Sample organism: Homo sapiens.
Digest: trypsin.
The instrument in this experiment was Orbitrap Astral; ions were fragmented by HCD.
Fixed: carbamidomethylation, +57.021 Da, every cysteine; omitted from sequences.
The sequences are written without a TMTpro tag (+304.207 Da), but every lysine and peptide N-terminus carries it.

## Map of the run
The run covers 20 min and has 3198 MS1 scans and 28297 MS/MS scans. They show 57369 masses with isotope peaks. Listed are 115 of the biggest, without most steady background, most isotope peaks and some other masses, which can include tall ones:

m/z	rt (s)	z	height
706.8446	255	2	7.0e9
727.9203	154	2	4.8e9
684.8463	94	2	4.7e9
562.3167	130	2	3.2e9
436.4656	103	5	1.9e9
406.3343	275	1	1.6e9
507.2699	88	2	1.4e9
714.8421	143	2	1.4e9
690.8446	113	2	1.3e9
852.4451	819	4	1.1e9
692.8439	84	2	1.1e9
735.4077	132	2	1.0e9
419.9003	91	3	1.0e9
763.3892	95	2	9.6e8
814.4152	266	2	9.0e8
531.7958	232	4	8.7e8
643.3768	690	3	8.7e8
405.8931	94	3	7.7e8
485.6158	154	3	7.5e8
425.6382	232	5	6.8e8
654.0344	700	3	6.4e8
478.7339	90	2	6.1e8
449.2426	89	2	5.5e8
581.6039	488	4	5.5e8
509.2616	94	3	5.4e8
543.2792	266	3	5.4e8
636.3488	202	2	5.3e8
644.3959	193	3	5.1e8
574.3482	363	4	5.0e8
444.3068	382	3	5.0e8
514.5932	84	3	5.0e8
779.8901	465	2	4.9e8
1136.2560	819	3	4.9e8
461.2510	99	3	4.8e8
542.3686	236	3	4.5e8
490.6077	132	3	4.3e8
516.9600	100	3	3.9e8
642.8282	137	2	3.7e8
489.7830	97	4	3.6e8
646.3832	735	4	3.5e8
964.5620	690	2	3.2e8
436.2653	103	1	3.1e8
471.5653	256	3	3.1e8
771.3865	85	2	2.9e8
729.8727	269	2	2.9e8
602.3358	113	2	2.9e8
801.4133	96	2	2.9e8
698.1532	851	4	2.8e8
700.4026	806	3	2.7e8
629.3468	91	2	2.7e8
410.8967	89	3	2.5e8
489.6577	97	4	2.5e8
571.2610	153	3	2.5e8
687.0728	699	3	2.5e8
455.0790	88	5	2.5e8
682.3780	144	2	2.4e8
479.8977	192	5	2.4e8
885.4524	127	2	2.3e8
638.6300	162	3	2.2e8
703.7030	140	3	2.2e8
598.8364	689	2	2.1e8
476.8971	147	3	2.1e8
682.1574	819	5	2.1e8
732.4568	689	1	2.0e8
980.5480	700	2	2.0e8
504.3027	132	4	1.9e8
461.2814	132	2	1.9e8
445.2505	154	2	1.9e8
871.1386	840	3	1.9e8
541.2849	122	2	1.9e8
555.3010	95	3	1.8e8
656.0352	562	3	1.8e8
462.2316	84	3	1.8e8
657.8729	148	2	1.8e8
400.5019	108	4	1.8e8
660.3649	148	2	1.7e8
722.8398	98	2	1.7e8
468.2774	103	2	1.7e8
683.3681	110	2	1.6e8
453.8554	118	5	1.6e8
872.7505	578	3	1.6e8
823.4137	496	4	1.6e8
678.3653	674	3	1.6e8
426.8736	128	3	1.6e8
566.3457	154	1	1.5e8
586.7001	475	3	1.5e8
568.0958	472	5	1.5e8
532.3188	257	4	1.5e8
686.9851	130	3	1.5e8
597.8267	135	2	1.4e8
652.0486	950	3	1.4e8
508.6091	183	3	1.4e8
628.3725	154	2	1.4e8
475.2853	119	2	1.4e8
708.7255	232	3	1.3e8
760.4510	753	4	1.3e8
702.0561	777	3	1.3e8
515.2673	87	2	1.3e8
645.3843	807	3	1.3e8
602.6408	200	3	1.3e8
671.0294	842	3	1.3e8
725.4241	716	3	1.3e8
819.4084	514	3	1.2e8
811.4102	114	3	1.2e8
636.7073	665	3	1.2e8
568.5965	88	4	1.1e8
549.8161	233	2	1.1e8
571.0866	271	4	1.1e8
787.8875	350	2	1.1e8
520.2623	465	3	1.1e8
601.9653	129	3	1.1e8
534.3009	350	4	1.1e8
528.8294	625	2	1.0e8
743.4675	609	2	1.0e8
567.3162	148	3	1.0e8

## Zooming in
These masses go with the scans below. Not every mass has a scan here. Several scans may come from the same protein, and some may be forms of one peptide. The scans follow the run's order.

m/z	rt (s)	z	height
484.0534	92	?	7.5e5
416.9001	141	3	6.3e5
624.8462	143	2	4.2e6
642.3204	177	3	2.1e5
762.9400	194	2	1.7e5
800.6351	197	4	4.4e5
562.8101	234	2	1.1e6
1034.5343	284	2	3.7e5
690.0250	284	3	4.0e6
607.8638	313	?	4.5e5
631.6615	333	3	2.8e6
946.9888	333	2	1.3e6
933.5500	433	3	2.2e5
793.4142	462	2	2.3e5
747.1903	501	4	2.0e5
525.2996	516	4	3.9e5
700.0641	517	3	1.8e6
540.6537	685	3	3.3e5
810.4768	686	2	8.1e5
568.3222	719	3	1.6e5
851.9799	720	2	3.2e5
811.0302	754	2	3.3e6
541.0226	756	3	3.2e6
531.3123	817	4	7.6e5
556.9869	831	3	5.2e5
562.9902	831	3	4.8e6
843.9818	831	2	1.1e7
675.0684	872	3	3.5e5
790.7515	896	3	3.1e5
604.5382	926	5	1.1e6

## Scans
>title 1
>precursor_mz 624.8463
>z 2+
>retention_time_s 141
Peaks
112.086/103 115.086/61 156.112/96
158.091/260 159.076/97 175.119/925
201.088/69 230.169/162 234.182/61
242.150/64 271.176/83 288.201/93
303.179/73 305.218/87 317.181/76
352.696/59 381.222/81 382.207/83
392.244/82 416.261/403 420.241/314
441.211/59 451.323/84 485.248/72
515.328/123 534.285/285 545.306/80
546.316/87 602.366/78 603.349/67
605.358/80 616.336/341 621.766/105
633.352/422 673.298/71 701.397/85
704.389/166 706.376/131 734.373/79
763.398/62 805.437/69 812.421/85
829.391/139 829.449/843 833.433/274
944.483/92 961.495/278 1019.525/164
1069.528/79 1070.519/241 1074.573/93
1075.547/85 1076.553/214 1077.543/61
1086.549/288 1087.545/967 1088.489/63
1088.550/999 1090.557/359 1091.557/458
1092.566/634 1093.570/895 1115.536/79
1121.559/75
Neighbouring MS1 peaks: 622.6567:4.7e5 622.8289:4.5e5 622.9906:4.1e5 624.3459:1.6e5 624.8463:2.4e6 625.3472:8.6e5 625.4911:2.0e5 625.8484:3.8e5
ID: DNVAEQLR (0.99)
Ion assignments: 175.119 (y1), 288.201 (y2), 416.261 (y3), 545.306 (y4), 616.336 (y5), 829.449 (y7), 420.241 (b1), 534.285 (b2), 633.352 (b3), 704.389 (b4), 833.433 (b5), 961.495 (b6), 1074.573 (b7), 158.091 (y1-NH3), 271.176 (y2-NH3), 812.421 (y7-NH3), 392.244 (a1), 605.358 (a3), 805.437 (a5), 112.086 (R-NH3 immonium)

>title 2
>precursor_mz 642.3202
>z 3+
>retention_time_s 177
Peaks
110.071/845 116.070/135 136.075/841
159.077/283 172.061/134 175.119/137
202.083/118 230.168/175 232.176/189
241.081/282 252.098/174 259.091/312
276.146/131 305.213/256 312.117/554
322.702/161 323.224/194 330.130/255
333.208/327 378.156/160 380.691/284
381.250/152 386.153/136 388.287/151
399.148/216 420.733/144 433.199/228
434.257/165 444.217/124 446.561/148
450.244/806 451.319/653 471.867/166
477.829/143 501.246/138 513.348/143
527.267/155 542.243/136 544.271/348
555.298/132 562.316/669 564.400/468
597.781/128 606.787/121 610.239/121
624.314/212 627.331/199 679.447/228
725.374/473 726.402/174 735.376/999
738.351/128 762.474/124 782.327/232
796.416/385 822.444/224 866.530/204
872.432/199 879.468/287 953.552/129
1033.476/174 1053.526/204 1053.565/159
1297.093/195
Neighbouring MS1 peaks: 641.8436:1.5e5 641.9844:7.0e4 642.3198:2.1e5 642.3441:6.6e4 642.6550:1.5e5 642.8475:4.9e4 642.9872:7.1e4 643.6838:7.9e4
ID: EQYAQEHGLN(deam)FQR (0.98)
Ion assignments: 175.119 (y1), 450.244 (y3), 735.376 (y6), 872.432 (y7), 501.246 (y8²⁺), 434.257 (b1), 562.316 (b2), 725.374 (b3), 796.416 (b4), 1053.526 (b6), 624.314 (b8²⁺), 738.351 (b10²⁺), 110.071 (H immonium), 136.075 (Y immonium), 305.213 (intact tag)

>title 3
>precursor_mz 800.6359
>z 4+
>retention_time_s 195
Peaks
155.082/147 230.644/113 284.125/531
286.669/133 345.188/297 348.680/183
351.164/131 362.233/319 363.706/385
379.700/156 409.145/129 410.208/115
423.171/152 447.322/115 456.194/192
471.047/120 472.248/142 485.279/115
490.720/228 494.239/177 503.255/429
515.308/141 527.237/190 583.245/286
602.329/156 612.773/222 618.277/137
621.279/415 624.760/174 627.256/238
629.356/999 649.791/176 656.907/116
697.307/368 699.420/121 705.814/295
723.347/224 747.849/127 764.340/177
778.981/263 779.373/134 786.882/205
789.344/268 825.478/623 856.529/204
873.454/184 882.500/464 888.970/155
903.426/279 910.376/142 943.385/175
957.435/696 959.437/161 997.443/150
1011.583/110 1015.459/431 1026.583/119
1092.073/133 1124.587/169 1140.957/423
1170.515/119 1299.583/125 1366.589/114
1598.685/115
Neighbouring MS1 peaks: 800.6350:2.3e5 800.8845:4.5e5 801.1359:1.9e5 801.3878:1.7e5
ID: GPP(ox)GPVGP(ox)PGSNGPVGEP(ox)GPEGPAGNDGTP(ox)GR (0.20); alternatively GP(ox)PGPVGPP(ox)GSNGPVGEP(ox)GPEGPAGNDGTP(ox)GR (0.20); alternatively other (0.60)
Ion assignments for the first candidate: 345.188 (y3), 503.255 (y5), 618.277 (y6), 789.344 (y8), 957.435 (y10), 705.814 (y15²⁺), 362.233 (b1), 629.356 (b4), 825.478 (b6), 882.500 (b7), 997.443 (y11-NH3), 697.307 (y15-NH3²⁺), 284.125 (internal-GPE)

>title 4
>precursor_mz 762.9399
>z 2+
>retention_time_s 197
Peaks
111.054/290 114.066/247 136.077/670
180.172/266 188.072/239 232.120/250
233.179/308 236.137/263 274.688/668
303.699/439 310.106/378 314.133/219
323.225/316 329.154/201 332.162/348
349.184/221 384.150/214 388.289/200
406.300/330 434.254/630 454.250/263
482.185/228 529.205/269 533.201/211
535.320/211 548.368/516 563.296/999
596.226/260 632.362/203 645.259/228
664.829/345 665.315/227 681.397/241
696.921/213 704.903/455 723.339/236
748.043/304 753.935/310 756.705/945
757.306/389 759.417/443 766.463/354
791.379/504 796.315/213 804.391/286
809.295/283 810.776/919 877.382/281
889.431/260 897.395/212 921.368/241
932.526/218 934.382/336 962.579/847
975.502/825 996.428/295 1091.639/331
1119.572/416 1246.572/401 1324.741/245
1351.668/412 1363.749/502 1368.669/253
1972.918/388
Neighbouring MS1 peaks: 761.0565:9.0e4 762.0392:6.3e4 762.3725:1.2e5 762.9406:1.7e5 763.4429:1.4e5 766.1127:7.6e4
ID: EEPVSEVK (0.95)
Ion assignments: 766.463 (y4), 962.579 (y6), 434.254 (b1), 563.296 (b2), 759.417 (b4), 753.935 (p-H2O²⁺)

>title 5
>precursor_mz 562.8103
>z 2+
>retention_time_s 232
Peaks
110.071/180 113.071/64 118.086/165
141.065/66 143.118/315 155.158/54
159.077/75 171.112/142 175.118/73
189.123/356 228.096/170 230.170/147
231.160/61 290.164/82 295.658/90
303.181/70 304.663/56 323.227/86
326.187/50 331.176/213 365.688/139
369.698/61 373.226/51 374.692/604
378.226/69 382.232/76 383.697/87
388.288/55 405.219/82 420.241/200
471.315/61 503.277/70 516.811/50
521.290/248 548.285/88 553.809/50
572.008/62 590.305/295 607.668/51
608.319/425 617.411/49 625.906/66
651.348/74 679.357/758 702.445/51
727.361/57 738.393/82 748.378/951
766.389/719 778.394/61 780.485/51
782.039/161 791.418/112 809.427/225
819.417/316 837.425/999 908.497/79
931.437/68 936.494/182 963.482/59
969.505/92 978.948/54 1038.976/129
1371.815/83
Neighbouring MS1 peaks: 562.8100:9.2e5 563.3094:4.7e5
ID: DTSASAVAV (0.99)
Ion assignments: 118.086 (y1), 189.123 (y2), 420.241 (b1), 521.290 (b2), 608.319 (b3), 679.357 (b4), 766.389 (b5), 837.425 (b6), 936.494 (b7), 171.112 (y2-H2O), 503.277 (b2-H2O), 590.305 (b3-H2O), 748.378 (b5-H2O), 819.417 (b6-H2O), 738.393 (a5), 809.427 (a6), 908.497 (a7), 141.065 (internal-SA-H2O), 159.077 (internal-SA)

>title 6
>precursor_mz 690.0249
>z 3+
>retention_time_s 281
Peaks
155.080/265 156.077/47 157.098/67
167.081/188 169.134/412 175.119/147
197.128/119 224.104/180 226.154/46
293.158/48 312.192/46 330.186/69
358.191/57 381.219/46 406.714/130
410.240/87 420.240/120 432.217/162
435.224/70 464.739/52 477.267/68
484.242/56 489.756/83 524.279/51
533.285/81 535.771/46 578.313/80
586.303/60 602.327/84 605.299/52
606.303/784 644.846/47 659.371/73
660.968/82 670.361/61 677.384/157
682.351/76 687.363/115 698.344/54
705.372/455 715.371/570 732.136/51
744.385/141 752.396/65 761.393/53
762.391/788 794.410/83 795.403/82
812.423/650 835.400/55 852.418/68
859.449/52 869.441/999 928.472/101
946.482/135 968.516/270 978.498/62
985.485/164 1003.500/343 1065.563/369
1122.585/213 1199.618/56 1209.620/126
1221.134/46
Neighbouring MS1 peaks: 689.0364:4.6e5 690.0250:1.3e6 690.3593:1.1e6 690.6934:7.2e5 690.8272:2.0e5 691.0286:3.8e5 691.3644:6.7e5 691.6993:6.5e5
ID: DGEVGPSGPVGPP(ox)GLAGER (0.90)
Ion assignments: 175.119 (y1), 432.217 (y4), 602.327 (y6), 715.371 (y7), 358.191 (y7²⁺), 812.423 (y8), 406.714 (y8²⁺), 869.441 (y9), 435.224 (y9²⁺), 968.516 (y10), 1065.563 (y11), 533.285 (y11²⁺), 1122.585 (y12), 1209.620 (y13), 682.351 (y15²⁺), 420.240 (b1), 477.267 (b2), 606.303 (b3), 705.372 (b4), 762.391 (b5), 859.449 (b6), 946.482 (b7), 1003.500 (b8), 1199.618 (b10), 698.344 (y7-NH3), 794.410 (y8-H2O), 795.403 (y8-NH3), 852.418 (y9-NH3), 524.279 (y11-H2O²⁺), 687.363 (b4-H2O), 744.385 (b5-H2O), 928.472 (b7-H2O), 985.485 (b8-H2O), 578.313 (a3), 155.080 (internal-GP), 157.098 (internal-VG), 169.134 (internal-PV-CO), 197.128 (internal-PV)

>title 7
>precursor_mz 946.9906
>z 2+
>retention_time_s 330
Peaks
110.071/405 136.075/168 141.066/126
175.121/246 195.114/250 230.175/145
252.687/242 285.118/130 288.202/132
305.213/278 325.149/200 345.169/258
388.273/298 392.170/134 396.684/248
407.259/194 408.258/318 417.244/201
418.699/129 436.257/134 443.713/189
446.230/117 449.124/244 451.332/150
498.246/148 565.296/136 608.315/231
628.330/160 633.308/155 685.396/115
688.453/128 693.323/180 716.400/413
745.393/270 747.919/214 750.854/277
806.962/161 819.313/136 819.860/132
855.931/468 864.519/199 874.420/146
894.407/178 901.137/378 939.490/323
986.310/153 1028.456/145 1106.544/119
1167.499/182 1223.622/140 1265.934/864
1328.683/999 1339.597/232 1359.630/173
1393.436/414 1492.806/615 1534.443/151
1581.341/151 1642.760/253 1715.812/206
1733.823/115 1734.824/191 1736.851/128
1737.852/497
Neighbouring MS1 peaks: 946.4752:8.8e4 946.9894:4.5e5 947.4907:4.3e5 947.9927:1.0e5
ID: MEPAASSQAAVEELR (0.99)
Ion assignments: 175.121 (y1), 288.202 (y2), 417.244 (y3), 716.400 (y6), 1328.683 (y13), 436.257 (b1), 565.296 (b2), 1106.544 (b8), 628.330 (y5-NH3), 408.258 (a1), 305.213 (intact tag)

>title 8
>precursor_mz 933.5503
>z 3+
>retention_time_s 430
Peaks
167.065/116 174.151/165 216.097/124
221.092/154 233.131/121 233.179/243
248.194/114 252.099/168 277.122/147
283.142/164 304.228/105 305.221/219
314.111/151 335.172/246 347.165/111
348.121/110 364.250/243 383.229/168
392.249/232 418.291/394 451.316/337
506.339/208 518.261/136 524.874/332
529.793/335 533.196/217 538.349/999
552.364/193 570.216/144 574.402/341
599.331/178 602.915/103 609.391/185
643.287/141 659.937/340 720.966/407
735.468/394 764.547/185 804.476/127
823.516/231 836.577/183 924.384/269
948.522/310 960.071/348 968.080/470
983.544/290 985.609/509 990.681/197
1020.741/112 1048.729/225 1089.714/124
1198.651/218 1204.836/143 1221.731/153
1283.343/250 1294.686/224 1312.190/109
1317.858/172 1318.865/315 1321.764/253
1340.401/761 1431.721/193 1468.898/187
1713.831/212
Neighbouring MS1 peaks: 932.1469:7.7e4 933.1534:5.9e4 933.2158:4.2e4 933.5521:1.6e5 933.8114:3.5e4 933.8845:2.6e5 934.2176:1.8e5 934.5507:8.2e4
ID: KVIVVGNPANTNCLTASK (0.99)
Ion assignments: 451.316 (y1), 538.349 (y2), 609.391 (y3), 823.516 (y5), 983.544 (y6), 1198.651 (y8), 836.577 (b2), 1048.729 (b4), 524.874 (b4²⁺), 574.402 (b5²⁺), 1204.836 (b6), 602.915 (b6²⁺), 1318.865 (b7), 659.937 (b7²⁺), 1294.686 (y9-H2O), 735.468 (b9-NH3²⁺), 1020.741 (a4)

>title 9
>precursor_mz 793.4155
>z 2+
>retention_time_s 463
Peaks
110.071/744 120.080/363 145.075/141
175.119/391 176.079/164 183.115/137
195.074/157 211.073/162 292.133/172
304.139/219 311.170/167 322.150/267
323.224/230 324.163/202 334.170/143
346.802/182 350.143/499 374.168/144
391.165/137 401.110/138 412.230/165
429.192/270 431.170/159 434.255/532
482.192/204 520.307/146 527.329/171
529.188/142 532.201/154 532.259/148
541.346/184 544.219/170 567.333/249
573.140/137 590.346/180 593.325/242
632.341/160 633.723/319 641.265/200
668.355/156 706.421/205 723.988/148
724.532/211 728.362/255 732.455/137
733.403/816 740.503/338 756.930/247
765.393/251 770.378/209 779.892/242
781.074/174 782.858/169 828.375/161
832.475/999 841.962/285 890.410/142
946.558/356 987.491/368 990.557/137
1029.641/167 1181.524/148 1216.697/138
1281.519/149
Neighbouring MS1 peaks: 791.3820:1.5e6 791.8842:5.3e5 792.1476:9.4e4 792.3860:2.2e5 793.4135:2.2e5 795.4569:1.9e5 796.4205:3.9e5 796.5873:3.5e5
ID: EVEAVIPDHCI (0.99)
Ion assignments: 292.133 (y2), 429.192 (y3), 544.219 (y4), 434.255 (b1), 733.403 (b4), 832.475 (b5), 110.071 (H immonium)

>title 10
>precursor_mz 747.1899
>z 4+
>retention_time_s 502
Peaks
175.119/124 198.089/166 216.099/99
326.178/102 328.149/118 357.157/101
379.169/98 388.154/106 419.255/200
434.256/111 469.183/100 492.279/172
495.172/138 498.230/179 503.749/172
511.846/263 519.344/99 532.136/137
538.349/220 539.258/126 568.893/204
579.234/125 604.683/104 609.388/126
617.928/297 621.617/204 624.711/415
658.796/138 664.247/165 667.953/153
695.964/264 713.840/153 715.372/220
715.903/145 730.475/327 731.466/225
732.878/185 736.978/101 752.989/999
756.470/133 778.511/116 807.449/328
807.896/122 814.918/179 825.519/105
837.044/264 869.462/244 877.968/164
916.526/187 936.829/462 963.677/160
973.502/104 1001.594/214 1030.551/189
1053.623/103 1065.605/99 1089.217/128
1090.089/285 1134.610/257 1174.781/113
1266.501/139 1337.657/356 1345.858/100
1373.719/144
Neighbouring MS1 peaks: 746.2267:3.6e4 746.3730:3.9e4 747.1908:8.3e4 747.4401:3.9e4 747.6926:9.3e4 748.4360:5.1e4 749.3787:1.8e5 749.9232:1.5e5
ID: SVKVIVVGNPANTNCLTASK at M+1 (0.90)
Ion assignments: 538.349 (y2), 609.388 (y3), 492.279 (y6²⁺), 511.846 (b4²⁺), 617.928 (b6²⁺), 695.964 (b8²⁺), 752.989 (b9²⁺), 837.044 (b11²⁺), 1001.594 (b14²⁺), 973.502 (y16-NH3²⁺), 498.230 (internal-PANTN)

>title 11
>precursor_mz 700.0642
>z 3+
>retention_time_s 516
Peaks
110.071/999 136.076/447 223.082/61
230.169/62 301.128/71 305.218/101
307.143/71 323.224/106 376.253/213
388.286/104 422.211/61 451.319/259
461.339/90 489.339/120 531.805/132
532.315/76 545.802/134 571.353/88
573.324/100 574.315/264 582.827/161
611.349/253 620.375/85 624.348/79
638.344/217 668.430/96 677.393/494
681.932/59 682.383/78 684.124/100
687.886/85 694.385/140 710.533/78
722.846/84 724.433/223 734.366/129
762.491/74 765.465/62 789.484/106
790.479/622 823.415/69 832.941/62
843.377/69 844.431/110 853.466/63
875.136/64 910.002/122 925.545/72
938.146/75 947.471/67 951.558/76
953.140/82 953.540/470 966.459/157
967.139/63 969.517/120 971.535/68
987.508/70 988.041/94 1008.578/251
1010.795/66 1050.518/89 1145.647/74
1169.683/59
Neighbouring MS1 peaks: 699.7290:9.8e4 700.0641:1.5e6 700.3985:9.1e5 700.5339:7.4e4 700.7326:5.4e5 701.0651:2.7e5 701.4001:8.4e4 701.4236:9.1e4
ID: ALMGLYHGQVLCK (0.99)
Ion assignments: 451.319 (y1), 611.349 (y2), 724.433 (y3), 951.558 (y5), 1008.578 (y6), 1145.647 (y7), 573.324 (y7²⁺), 376.253 (b1), 489.339 (b2), 620.375 (b3), 677.393 (b4), 790.479 (b5), 953.540 (b6), 545.802 (b7²⁺), 574.315 (b8²⁺), 638.344 (b9²⁺), 687.886 (b10²⁺), 853.466 (y12-NH3²⁺), 461.339 (a2), 925.545 (a6), 694.385 (p-NH3³⁺), 301.128 (internal-YH), 422.211 (internal-HGQV), 110.071 (H immonium), 136.076 (Y immonium)

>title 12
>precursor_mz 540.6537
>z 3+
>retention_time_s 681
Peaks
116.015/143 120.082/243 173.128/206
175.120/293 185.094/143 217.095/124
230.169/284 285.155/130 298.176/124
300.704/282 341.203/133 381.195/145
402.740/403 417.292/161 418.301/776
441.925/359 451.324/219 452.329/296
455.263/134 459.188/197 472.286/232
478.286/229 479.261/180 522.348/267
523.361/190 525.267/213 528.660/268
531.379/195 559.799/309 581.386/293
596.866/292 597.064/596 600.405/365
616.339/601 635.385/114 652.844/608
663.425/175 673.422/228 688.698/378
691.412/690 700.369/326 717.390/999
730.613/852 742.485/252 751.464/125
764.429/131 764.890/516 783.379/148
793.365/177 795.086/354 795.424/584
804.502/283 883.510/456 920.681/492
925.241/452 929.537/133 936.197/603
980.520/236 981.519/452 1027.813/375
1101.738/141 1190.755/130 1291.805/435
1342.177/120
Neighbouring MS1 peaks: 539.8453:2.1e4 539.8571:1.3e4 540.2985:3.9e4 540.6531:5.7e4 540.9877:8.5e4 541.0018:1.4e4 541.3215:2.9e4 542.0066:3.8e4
ID: LICLVTGSPSIR (0.99)
Ion assignments: 175.120 (y1), 472.286 (y4), 616.339 (y6), 717.390 (y7), 929.537 (y9), 418.301 (b1), 531.379 (b2), 691.412 (b3), 804.502 (b4), 455.263 (y4-NH3), 700.369 (y7-NH3), 663.425 (a3), 298.176 (internal-PSI)

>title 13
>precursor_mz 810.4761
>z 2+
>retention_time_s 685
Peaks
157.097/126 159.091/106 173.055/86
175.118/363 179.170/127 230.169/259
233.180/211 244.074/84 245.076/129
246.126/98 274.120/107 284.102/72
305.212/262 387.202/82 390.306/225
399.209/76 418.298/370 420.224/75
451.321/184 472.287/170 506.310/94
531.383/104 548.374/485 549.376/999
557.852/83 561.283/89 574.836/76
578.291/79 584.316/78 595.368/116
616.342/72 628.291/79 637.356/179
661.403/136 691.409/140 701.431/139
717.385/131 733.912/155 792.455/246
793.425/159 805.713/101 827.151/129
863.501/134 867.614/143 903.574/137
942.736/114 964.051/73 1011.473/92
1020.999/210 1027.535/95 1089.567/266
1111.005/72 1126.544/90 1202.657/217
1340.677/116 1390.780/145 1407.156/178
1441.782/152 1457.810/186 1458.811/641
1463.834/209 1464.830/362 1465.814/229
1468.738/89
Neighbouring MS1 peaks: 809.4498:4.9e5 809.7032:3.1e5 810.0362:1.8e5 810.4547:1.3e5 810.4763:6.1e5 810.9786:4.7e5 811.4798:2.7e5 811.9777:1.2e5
Same neutral mass as scan 12, at another charge and at about the same time. The peaks in common include that scan's b1, b2, b3, y1, y4, y6 and y7.
ID: LICLVTGSPSIR (0.99)
Ion assignments: 175.118 (y1), 472.287 (y4), 616.342 (y6), 717.385 (y7), 1089.567 (y10), 1202.657 (y11), 418.298 (b1), 531.383 (b2), 691.409 (b3), 903.574 (b5), 390.306 (a1), 305.212 (intact tag)

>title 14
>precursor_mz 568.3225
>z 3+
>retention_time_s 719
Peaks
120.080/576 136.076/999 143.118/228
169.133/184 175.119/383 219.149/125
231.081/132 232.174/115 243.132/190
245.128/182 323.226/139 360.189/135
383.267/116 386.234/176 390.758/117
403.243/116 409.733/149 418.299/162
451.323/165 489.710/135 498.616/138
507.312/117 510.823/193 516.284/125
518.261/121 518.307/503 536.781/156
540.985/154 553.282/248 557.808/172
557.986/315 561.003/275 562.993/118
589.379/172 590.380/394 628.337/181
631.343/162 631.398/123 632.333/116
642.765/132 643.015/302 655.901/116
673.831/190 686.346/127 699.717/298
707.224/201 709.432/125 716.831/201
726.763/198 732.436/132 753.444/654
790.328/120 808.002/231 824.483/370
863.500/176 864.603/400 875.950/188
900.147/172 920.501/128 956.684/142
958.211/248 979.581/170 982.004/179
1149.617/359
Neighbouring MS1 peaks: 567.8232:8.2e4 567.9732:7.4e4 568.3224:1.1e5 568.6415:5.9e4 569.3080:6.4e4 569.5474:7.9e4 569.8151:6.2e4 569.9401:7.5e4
ID: LTAYAM(ox)TIPFVR (0.99)
Ion assignments: 175.119 (y1), 518.307 (y4), 631.398 (y5), 732.436 (y6), 418.299 (b1), 590.380 (b3), 753.444 (b4), 824.483 (b5), 403.243 (y3-H2O), 120.080 (F immonium), 136.076 (Y immonium)

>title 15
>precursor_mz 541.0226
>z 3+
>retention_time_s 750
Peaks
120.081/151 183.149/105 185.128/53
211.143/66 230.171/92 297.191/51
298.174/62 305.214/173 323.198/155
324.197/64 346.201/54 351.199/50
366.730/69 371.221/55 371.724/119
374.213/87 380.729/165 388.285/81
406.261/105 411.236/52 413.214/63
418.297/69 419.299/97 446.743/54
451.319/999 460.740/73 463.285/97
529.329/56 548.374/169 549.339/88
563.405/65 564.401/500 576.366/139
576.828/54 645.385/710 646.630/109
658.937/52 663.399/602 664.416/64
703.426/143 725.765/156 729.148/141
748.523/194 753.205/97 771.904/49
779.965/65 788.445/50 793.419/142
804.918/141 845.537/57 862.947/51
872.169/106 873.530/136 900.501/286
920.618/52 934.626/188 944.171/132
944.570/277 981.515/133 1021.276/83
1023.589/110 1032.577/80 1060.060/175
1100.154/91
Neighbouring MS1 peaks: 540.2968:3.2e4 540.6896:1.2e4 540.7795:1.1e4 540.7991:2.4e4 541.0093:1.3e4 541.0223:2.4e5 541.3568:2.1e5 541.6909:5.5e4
ID: TGISPLALIK (0.99)
Ion assignments: 451.319 (y1), 564.401 (y2), 748.523 (y4), 406.261 (b1), 463.285 (b2), 576.366 (b3), 663.399 (b4), 873.530 (b6), 944.570 (b7), 645.385 (b4-H2O), 548.374 (a3), 845.537 (a6), 183.149 (internal-PL-CO), 185.128 (internal-LA), 211.143 (internal-PL), 298.174 (internal-ISP), 305.214 (intact tag)

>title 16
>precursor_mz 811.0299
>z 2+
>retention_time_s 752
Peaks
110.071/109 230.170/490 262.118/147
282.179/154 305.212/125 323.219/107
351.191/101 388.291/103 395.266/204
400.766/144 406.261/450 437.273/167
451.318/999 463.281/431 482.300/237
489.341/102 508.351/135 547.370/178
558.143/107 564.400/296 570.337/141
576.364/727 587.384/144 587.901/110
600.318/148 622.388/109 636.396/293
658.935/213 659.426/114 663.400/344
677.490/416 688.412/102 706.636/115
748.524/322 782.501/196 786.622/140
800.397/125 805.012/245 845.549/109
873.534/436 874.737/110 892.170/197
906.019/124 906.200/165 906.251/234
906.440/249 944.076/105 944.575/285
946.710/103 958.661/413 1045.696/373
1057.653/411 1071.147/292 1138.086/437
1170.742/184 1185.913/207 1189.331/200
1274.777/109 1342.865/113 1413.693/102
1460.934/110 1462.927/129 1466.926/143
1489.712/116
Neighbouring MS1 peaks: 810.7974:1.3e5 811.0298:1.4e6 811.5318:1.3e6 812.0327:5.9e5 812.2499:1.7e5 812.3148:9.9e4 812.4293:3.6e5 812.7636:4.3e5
Same neutral mass as scan 15, in a different charge state and at about the same time. Recurring here: scan 15's b2, b3, b4, b6, b7, y1, y2 and y4.
ID: TGISPLALIK (0.99)
Ion assignments: 451.318 (y1), 564.400 (y2), 677.490 (y3), 748.524 (y4), 958.661 (y6), 1045.696 (y7), 406.261 (b1), 463.281 (b2), 576.364 (b3), 663.400 (b4), 873.534 (b6), 944.575 (b7), 1057.653 (b8), 1170.742 (b9), 547.370 (y2-NH3), 282.179 (internal-PLA), 395.266 (internal-PLAL), 508.351 (internal-PLALI), 305.212 (intact tag)

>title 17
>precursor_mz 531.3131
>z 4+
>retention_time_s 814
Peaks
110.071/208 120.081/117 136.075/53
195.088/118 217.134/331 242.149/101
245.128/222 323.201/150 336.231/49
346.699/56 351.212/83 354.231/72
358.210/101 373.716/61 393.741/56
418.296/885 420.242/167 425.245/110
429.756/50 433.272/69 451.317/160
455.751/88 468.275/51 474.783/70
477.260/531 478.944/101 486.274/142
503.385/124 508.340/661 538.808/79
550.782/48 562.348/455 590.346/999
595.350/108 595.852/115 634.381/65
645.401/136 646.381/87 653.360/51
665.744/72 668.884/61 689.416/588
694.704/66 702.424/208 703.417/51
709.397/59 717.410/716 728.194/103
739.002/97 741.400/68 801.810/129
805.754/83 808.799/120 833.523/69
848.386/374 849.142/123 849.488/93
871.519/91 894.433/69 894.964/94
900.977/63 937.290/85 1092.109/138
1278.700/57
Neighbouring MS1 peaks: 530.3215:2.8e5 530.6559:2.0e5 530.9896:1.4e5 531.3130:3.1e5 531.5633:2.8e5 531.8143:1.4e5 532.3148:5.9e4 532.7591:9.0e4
ID: DGIVPFLQVFGHGK (0.99)
Ion assignments: 451.317 (y1), 508.340 (y2), 645.401 (y3), 323.201 (y3²⁺), 702.424 (y4), 849.488 (y5), 425.245 (y5²⁺), 474.783 (y6²⁺), 538.808 (y7²⁺), 595.350 (y8²⁺), 668.884 (y9²⁺), 717.410 (y10²⁺), 420.242 (b1), 477.260 (b2), 590.346 (b3), 689.416 (b4), 562.348 (a3), 195.088 (internal-GH), 217.134 (internal-PF-CO), 242.149 (internal-LQ), 245.128 (internal-PF), 358.210 (internal-PFL), 110.071 (H immonium), 120.081 (F immonium), 595.852 (y8²⁺ iso1)

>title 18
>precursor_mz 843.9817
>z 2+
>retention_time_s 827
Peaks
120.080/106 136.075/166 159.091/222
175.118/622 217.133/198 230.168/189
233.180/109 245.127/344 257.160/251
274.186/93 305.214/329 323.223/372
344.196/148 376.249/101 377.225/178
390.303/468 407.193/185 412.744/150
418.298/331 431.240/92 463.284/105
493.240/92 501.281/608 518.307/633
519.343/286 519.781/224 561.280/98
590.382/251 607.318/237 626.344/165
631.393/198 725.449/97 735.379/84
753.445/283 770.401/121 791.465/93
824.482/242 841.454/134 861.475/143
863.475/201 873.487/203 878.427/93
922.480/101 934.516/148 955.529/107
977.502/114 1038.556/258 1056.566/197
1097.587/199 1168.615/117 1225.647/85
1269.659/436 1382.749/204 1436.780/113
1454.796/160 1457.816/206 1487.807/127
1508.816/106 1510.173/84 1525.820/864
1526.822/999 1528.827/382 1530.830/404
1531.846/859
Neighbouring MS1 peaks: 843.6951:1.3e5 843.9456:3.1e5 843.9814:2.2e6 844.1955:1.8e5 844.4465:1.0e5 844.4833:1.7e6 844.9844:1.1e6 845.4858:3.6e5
Relative to scan 14, this peptide measures about 16.00 Da lighter. Shared peaks include scan 14's b1, b3, b4, b5, y1, y4 and y5.
ID: LTAYAMTIPFVR (0.99)
Ion assignments: 175.118 (y1), 274.186 (y2), 518.307 (y4), 631.393 (y5), 863.475 (y7), 934.516 (y8), 1097.587 (y9), 1168.615 (y10), 1269.659 (y11), 418.298 (b1), 519.343 (b2), 590.382 (b3), 753.445 (b4), 824.482 (b5), 955.529 (b6), 1056.566 (b7), 257.160 (y2-NH3), 501.281 (y4-NH3), 1038.556 (b7-H2O), 390.303 (a1), 725.449 (a4), 344.196 (internal-PFV), 407.193 (internal-TAYA), 120.080 (F immonium), 136.075 (Y immonium), 305.214 (intact tag)

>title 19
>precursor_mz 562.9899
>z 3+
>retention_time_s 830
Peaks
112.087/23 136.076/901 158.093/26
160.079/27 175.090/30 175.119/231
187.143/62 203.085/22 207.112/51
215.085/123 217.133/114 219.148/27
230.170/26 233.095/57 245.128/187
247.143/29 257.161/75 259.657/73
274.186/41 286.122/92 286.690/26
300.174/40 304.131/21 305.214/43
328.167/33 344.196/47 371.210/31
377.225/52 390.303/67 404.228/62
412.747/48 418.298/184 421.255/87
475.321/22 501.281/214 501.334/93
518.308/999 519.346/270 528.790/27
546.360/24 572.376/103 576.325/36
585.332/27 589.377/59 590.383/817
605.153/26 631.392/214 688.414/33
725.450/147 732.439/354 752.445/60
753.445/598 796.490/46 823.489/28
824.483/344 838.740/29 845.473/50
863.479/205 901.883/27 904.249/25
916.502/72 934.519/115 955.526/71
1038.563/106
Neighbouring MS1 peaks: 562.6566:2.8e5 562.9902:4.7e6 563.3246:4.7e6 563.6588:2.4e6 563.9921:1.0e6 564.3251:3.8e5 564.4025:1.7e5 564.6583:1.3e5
The same neutral mass as scan 18, at another charge and at about the same time. Recurring here: that scan's b5, b6, y1, y2, y4, y5, y7 and y8.
ID: LTAYAMTIPFVR (0.99)
Ion assignments: 175.119 (y1), 274.186 (y2), 421.255 (y3), 518.308 (y4), 259.657 (y4²⁺), 631.392 (y5), 732.439 (y6), 863.479 (y7), 934.519 (y8), 418.298 (b1), 519.346 (b2), 590.383 (b3), 753.445 (b4), 824.483 (b5), 955.526 (b6), 158.093 (y1-NH3), 257.161 (y2-NH3), 404.228 (y3-NH3), 501.281 (y4-NH3), 845.473 (y7-H2O), 916.502 (y8-H2O), 501.334 (b2-H2O), 572.376 (b3-H2O), 1038.563 (b7-H2O), 390.303 (a1), 725.450 (a4), 796.490 (a5), 175.090 (internal-AM-CO), 203.085 (internal-AM), 215.085 (internal-MT-H2O), 217.133 (internal-PF-CO), 219.148 (internal-FV-CO), 233.095 (internal-MT), 245.128 (internal-PF), 247.143 (internal-FV), 286.122 (internal-AMT-H2O), 304.131 (internal-AMT), 344.196 (internal-PFV), 112.087 (R-NH3 immonium), 136.076 (Y immonium), 305.214 (intact tag)

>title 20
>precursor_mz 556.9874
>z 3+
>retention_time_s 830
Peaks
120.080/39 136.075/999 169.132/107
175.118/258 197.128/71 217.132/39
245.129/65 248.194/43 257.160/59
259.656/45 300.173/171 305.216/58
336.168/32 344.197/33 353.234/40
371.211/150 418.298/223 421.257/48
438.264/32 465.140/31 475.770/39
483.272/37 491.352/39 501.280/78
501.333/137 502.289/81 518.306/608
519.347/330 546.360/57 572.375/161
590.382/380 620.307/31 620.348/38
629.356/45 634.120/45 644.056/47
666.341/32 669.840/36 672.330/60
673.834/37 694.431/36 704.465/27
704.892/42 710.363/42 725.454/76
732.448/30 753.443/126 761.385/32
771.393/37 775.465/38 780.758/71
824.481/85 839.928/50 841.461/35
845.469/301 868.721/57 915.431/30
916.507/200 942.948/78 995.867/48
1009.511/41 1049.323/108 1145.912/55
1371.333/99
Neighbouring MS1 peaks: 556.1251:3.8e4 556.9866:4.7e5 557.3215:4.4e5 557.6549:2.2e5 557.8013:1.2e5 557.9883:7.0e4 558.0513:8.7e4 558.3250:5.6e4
Compared with scan 19, this peptide measures about 18.01 Da lighter. Recurring here: that scan's b2, b3, b4, b5, y1, y3, y4 and y4²⁺. Moved by the same mass: scan 19's y7 to 845.469, y8 to 916.507.
ID: LTAYAMT(-h2o)IPFVR (0.80); alternatively other (0.20)
Ion assignments: 175.118 (y1), 421.257 (y3), 518.306 (y4), 259.656 (y4²⁺), 845.469 (y7), 916.507 (y8), 418.298 (b1), 519.347 (b2), 590.382 (b3), 753.443 (b4), 824.481 (b5), 257.160 (y2-NH3), 501.280 (y4-NH3), 501.333 (b2-H2O), 572.375 (b3-H2O), 491.352 (a2), 725.454 (a4), 169.132 (internal-T(-h2o)I-CO), 197.128 (internal-T(-h2o)I), 217.132 (internal-PF-CO), 245.129 (internal-PF), 344.197 (internal-PFV), 120.080 (F immonium), 136.075 (Y immonium), 305.216 (intact tag)

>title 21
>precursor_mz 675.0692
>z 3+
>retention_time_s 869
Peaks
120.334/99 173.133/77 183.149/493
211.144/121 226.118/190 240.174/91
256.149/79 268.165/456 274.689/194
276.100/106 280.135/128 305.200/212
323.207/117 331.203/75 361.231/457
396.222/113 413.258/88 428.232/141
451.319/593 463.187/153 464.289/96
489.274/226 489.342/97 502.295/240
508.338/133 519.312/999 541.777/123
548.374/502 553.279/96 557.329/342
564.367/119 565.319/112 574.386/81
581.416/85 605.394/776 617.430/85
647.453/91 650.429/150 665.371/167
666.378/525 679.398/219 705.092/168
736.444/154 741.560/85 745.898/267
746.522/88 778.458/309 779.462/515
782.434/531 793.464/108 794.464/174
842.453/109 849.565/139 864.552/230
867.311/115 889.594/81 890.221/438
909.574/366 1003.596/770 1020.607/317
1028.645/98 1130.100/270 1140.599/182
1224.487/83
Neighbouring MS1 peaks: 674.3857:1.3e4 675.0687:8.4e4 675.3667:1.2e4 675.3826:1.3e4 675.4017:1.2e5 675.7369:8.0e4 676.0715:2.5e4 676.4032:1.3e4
ID: VDFILQPLGMGPK (0.99)
Ion assignments: 451.319 (y1), 548.374 (y2), 274.689 (y2²⁺), 605.394 (y3), 736.444 (y4), 793.464 (y5), 1003.596 (y7), 502.295 (y7²⁺), 519.312 (b2), 666.378 (b3), 779.462 (b4), 1020.607 (b6), 268.165 (internal-PLG), 396.222 (internal-QPLG), 489.274 (internal-DFIL), 553.279 (internal-PLGMGP)

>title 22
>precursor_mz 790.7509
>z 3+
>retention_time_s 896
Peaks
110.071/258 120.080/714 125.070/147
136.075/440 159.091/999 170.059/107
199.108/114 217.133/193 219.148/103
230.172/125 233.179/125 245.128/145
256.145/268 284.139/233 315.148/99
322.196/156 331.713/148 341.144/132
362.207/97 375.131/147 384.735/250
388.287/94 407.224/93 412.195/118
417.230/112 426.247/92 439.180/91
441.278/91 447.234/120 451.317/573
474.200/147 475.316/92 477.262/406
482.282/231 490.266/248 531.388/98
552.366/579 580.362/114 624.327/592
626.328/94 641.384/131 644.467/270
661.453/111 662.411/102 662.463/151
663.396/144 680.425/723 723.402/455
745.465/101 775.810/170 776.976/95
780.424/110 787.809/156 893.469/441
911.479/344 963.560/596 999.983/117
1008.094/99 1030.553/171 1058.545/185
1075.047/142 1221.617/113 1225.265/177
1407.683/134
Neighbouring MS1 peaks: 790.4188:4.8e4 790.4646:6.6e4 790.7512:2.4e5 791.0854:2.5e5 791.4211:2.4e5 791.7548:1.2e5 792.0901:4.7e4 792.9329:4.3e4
ID: GDFVTSFYWPWQTK (0.99)
Ion assignments: 451.317 (y1), 552.366 (y2), 680.425 (y3), 963.560 (y5), 482.282 (y5²⁺), 477.262 (b2), 624.327 (b3), 723.402 (b4), 911.479 (b6), 1058.545 (b7), 1221.617 (b8), 1407.683 (b9), 662.411 (y3-H2O), 663.396 (y3-NH3), 331.713 (y3-H2O²⁺), 893.469 (b6-H2O), 1030.553 (a7), 256.145 (internal-WP-CO), 284.139 (internal-WP), 412.195 (internal-PWQ), 120.080 (F immonium), 136.075 (Y immonium), 159.091 (W immonium)

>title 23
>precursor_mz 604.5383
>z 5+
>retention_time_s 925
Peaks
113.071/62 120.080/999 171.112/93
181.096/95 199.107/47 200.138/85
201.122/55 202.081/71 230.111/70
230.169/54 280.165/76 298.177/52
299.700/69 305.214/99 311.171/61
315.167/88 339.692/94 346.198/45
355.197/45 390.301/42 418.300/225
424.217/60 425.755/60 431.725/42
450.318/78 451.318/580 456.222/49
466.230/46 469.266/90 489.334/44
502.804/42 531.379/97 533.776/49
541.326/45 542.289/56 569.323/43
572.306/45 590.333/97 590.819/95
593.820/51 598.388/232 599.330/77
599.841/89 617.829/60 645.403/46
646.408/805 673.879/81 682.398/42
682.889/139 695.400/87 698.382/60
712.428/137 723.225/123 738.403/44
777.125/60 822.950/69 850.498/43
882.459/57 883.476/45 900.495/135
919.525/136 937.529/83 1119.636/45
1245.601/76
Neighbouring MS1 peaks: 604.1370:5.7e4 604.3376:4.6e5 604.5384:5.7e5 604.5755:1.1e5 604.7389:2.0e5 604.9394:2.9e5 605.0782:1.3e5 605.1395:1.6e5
ID: LLDFGSLSNLQVTQPTVGMNFK at M+1 (0.90)
Ion assignments: 451.318 (y1), 598.388 (y2), 299.700 (y2²⁺), 712.428 (y3), 900.495 (y5), 599.330 (y8²⁺), 418.300 (b1), 531.379 (b2), 646.408 (b3), 850.498 (b5), 937.529 (b6), 695.400 (y3-NH3), 883.476 (y5-NH3), 542.289 (y7-NH3²⁺), 590.333 (y8-H2O²⁺), 590.819 (y8-NH3²⁺), 919.525 (b6-H2O), 1119.636 (b8-H2O), 390.301 (a1), 171.112 (internal-PT-CO), 181.096 (internal-PT-H2O), 199.107 (internal-PT), 201.122 (internal-SL), 202.081 (internal-SN), 230.111 (internal-TQ), 280.165 (internal-PTV-H2O), 298.177 (internal-PTV), 315.167 (internal-LSN), 355.197 (internal-PTVG), 120.080 (F immonium), 305.214 (intact tag)

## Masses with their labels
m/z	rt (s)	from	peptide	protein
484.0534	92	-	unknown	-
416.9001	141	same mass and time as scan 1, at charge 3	DNVAEQLR	PTGR2
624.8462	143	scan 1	DNVAEQLR	PTGR2
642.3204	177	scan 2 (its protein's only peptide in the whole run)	EQYAQEHGLN(deam)FQR	PMVK (rests on one peptide)
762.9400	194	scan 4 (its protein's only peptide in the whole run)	EEPVSEVK	FNBP4 (rests on one peptide)
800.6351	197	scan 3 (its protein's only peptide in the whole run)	GPP(ox)GPVGP(ox)PGSNGPVGEP(ox)GPEGPAGNDGTP(ox)GR (only a guess)	COL5A2, if the peptide is right (rests on one peptide)
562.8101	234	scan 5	DTSASAVAV	HADHA
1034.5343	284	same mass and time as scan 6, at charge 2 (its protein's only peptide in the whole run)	DGEVGPSGPVGPP(ox)GLAGER	COL5A2 (rests on one peptide)
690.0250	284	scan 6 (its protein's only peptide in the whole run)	DGEVGPSGPVGPP(ox)GLAGER	COL5A2 (rests on one peptide)
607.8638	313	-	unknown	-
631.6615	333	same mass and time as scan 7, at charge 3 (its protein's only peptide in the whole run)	MEPAASSQAAVEELR	SH3KBP1 (rests on one peptide)
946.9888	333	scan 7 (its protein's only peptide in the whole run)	MEPAASSQAAVEELR	SH3KBP1 (rests on one peptide)
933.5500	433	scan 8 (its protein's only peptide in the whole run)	KVIVVGNPANTNCLTASK	MDH1 (rests on one peptide)
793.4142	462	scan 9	EVEAVIPDHCI	HADHA
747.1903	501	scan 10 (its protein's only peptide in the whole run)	SVKVIVVGNPANTNCLTASK at M+1	MDH1 (rests on one peptide)
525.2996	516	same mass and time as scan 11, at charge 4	ALMGLYHGQVLCK	HADHA
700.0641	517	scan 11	ALMGLYHGQVLCK	HADHA
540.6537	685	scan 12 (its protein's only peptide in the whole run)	LICLVTGSPSIR	DARS2 (rests on one peptide)
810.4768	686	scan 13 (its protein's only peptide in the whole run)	LICLVTGSPSIR	DARS2 (rests on one peptide)
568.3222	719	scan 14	LTAYAM(ox)TIPFVR	HADHA
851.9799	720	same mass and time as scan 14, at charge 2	LTAYAM(ox)TIPFVR	HADHA
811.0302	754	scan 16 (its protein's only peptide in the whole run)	TGISPLALIK	APOB (rests on one peptide)
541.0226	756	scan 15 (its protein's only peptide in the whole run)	TGISPLALIK	APOB (rests on one peptide)
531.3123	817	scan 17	DGIVPFLQVFGHGK	SLC12A5 (or a close relative)
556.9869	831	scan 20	LTAYAMT(-h2o)IPFVR (uncertain)	HADHA, if the peptide is right
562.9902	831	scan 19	LTAYAMTIPFVR	HADHA
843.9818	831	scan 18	LTAYAMTIPFVR	HADHA
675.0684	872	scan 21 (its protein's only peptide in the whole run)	VDFILQPLGMGPK	CPZ (rests on one peptide)
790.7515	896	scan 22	GDFVTSFYWPWQTK	PTGR2
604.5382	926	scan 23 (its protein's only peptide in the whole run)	LLDFGSLSNLQVTQPTVGMNFK at M+1	RPS17 (rests on one peptide)

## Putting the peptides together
- Scans 1 and 22: 2 peptides of Prostaglandin reductase 2 (PTGR2, Q8N8N7). These scans cover residues 93-106 and 211-218 of its 351 residues.
- Scans 5, 9, 11, 14, 18 and 19: 4 peptides of Trifunctional enzyme subunit alpha, mitochondrial (HADHA, P40939). These scans cover residues 268-279, 338-350, 461-471 and 520-528 of its 763 residues. Scan 20 may belong here too.
- Scans 8 and 10: 2 peptides of Malate dehydrogenase, cytoplasmic (MDH1, P40925). These scans cover residues 123-142 of its 334 residues.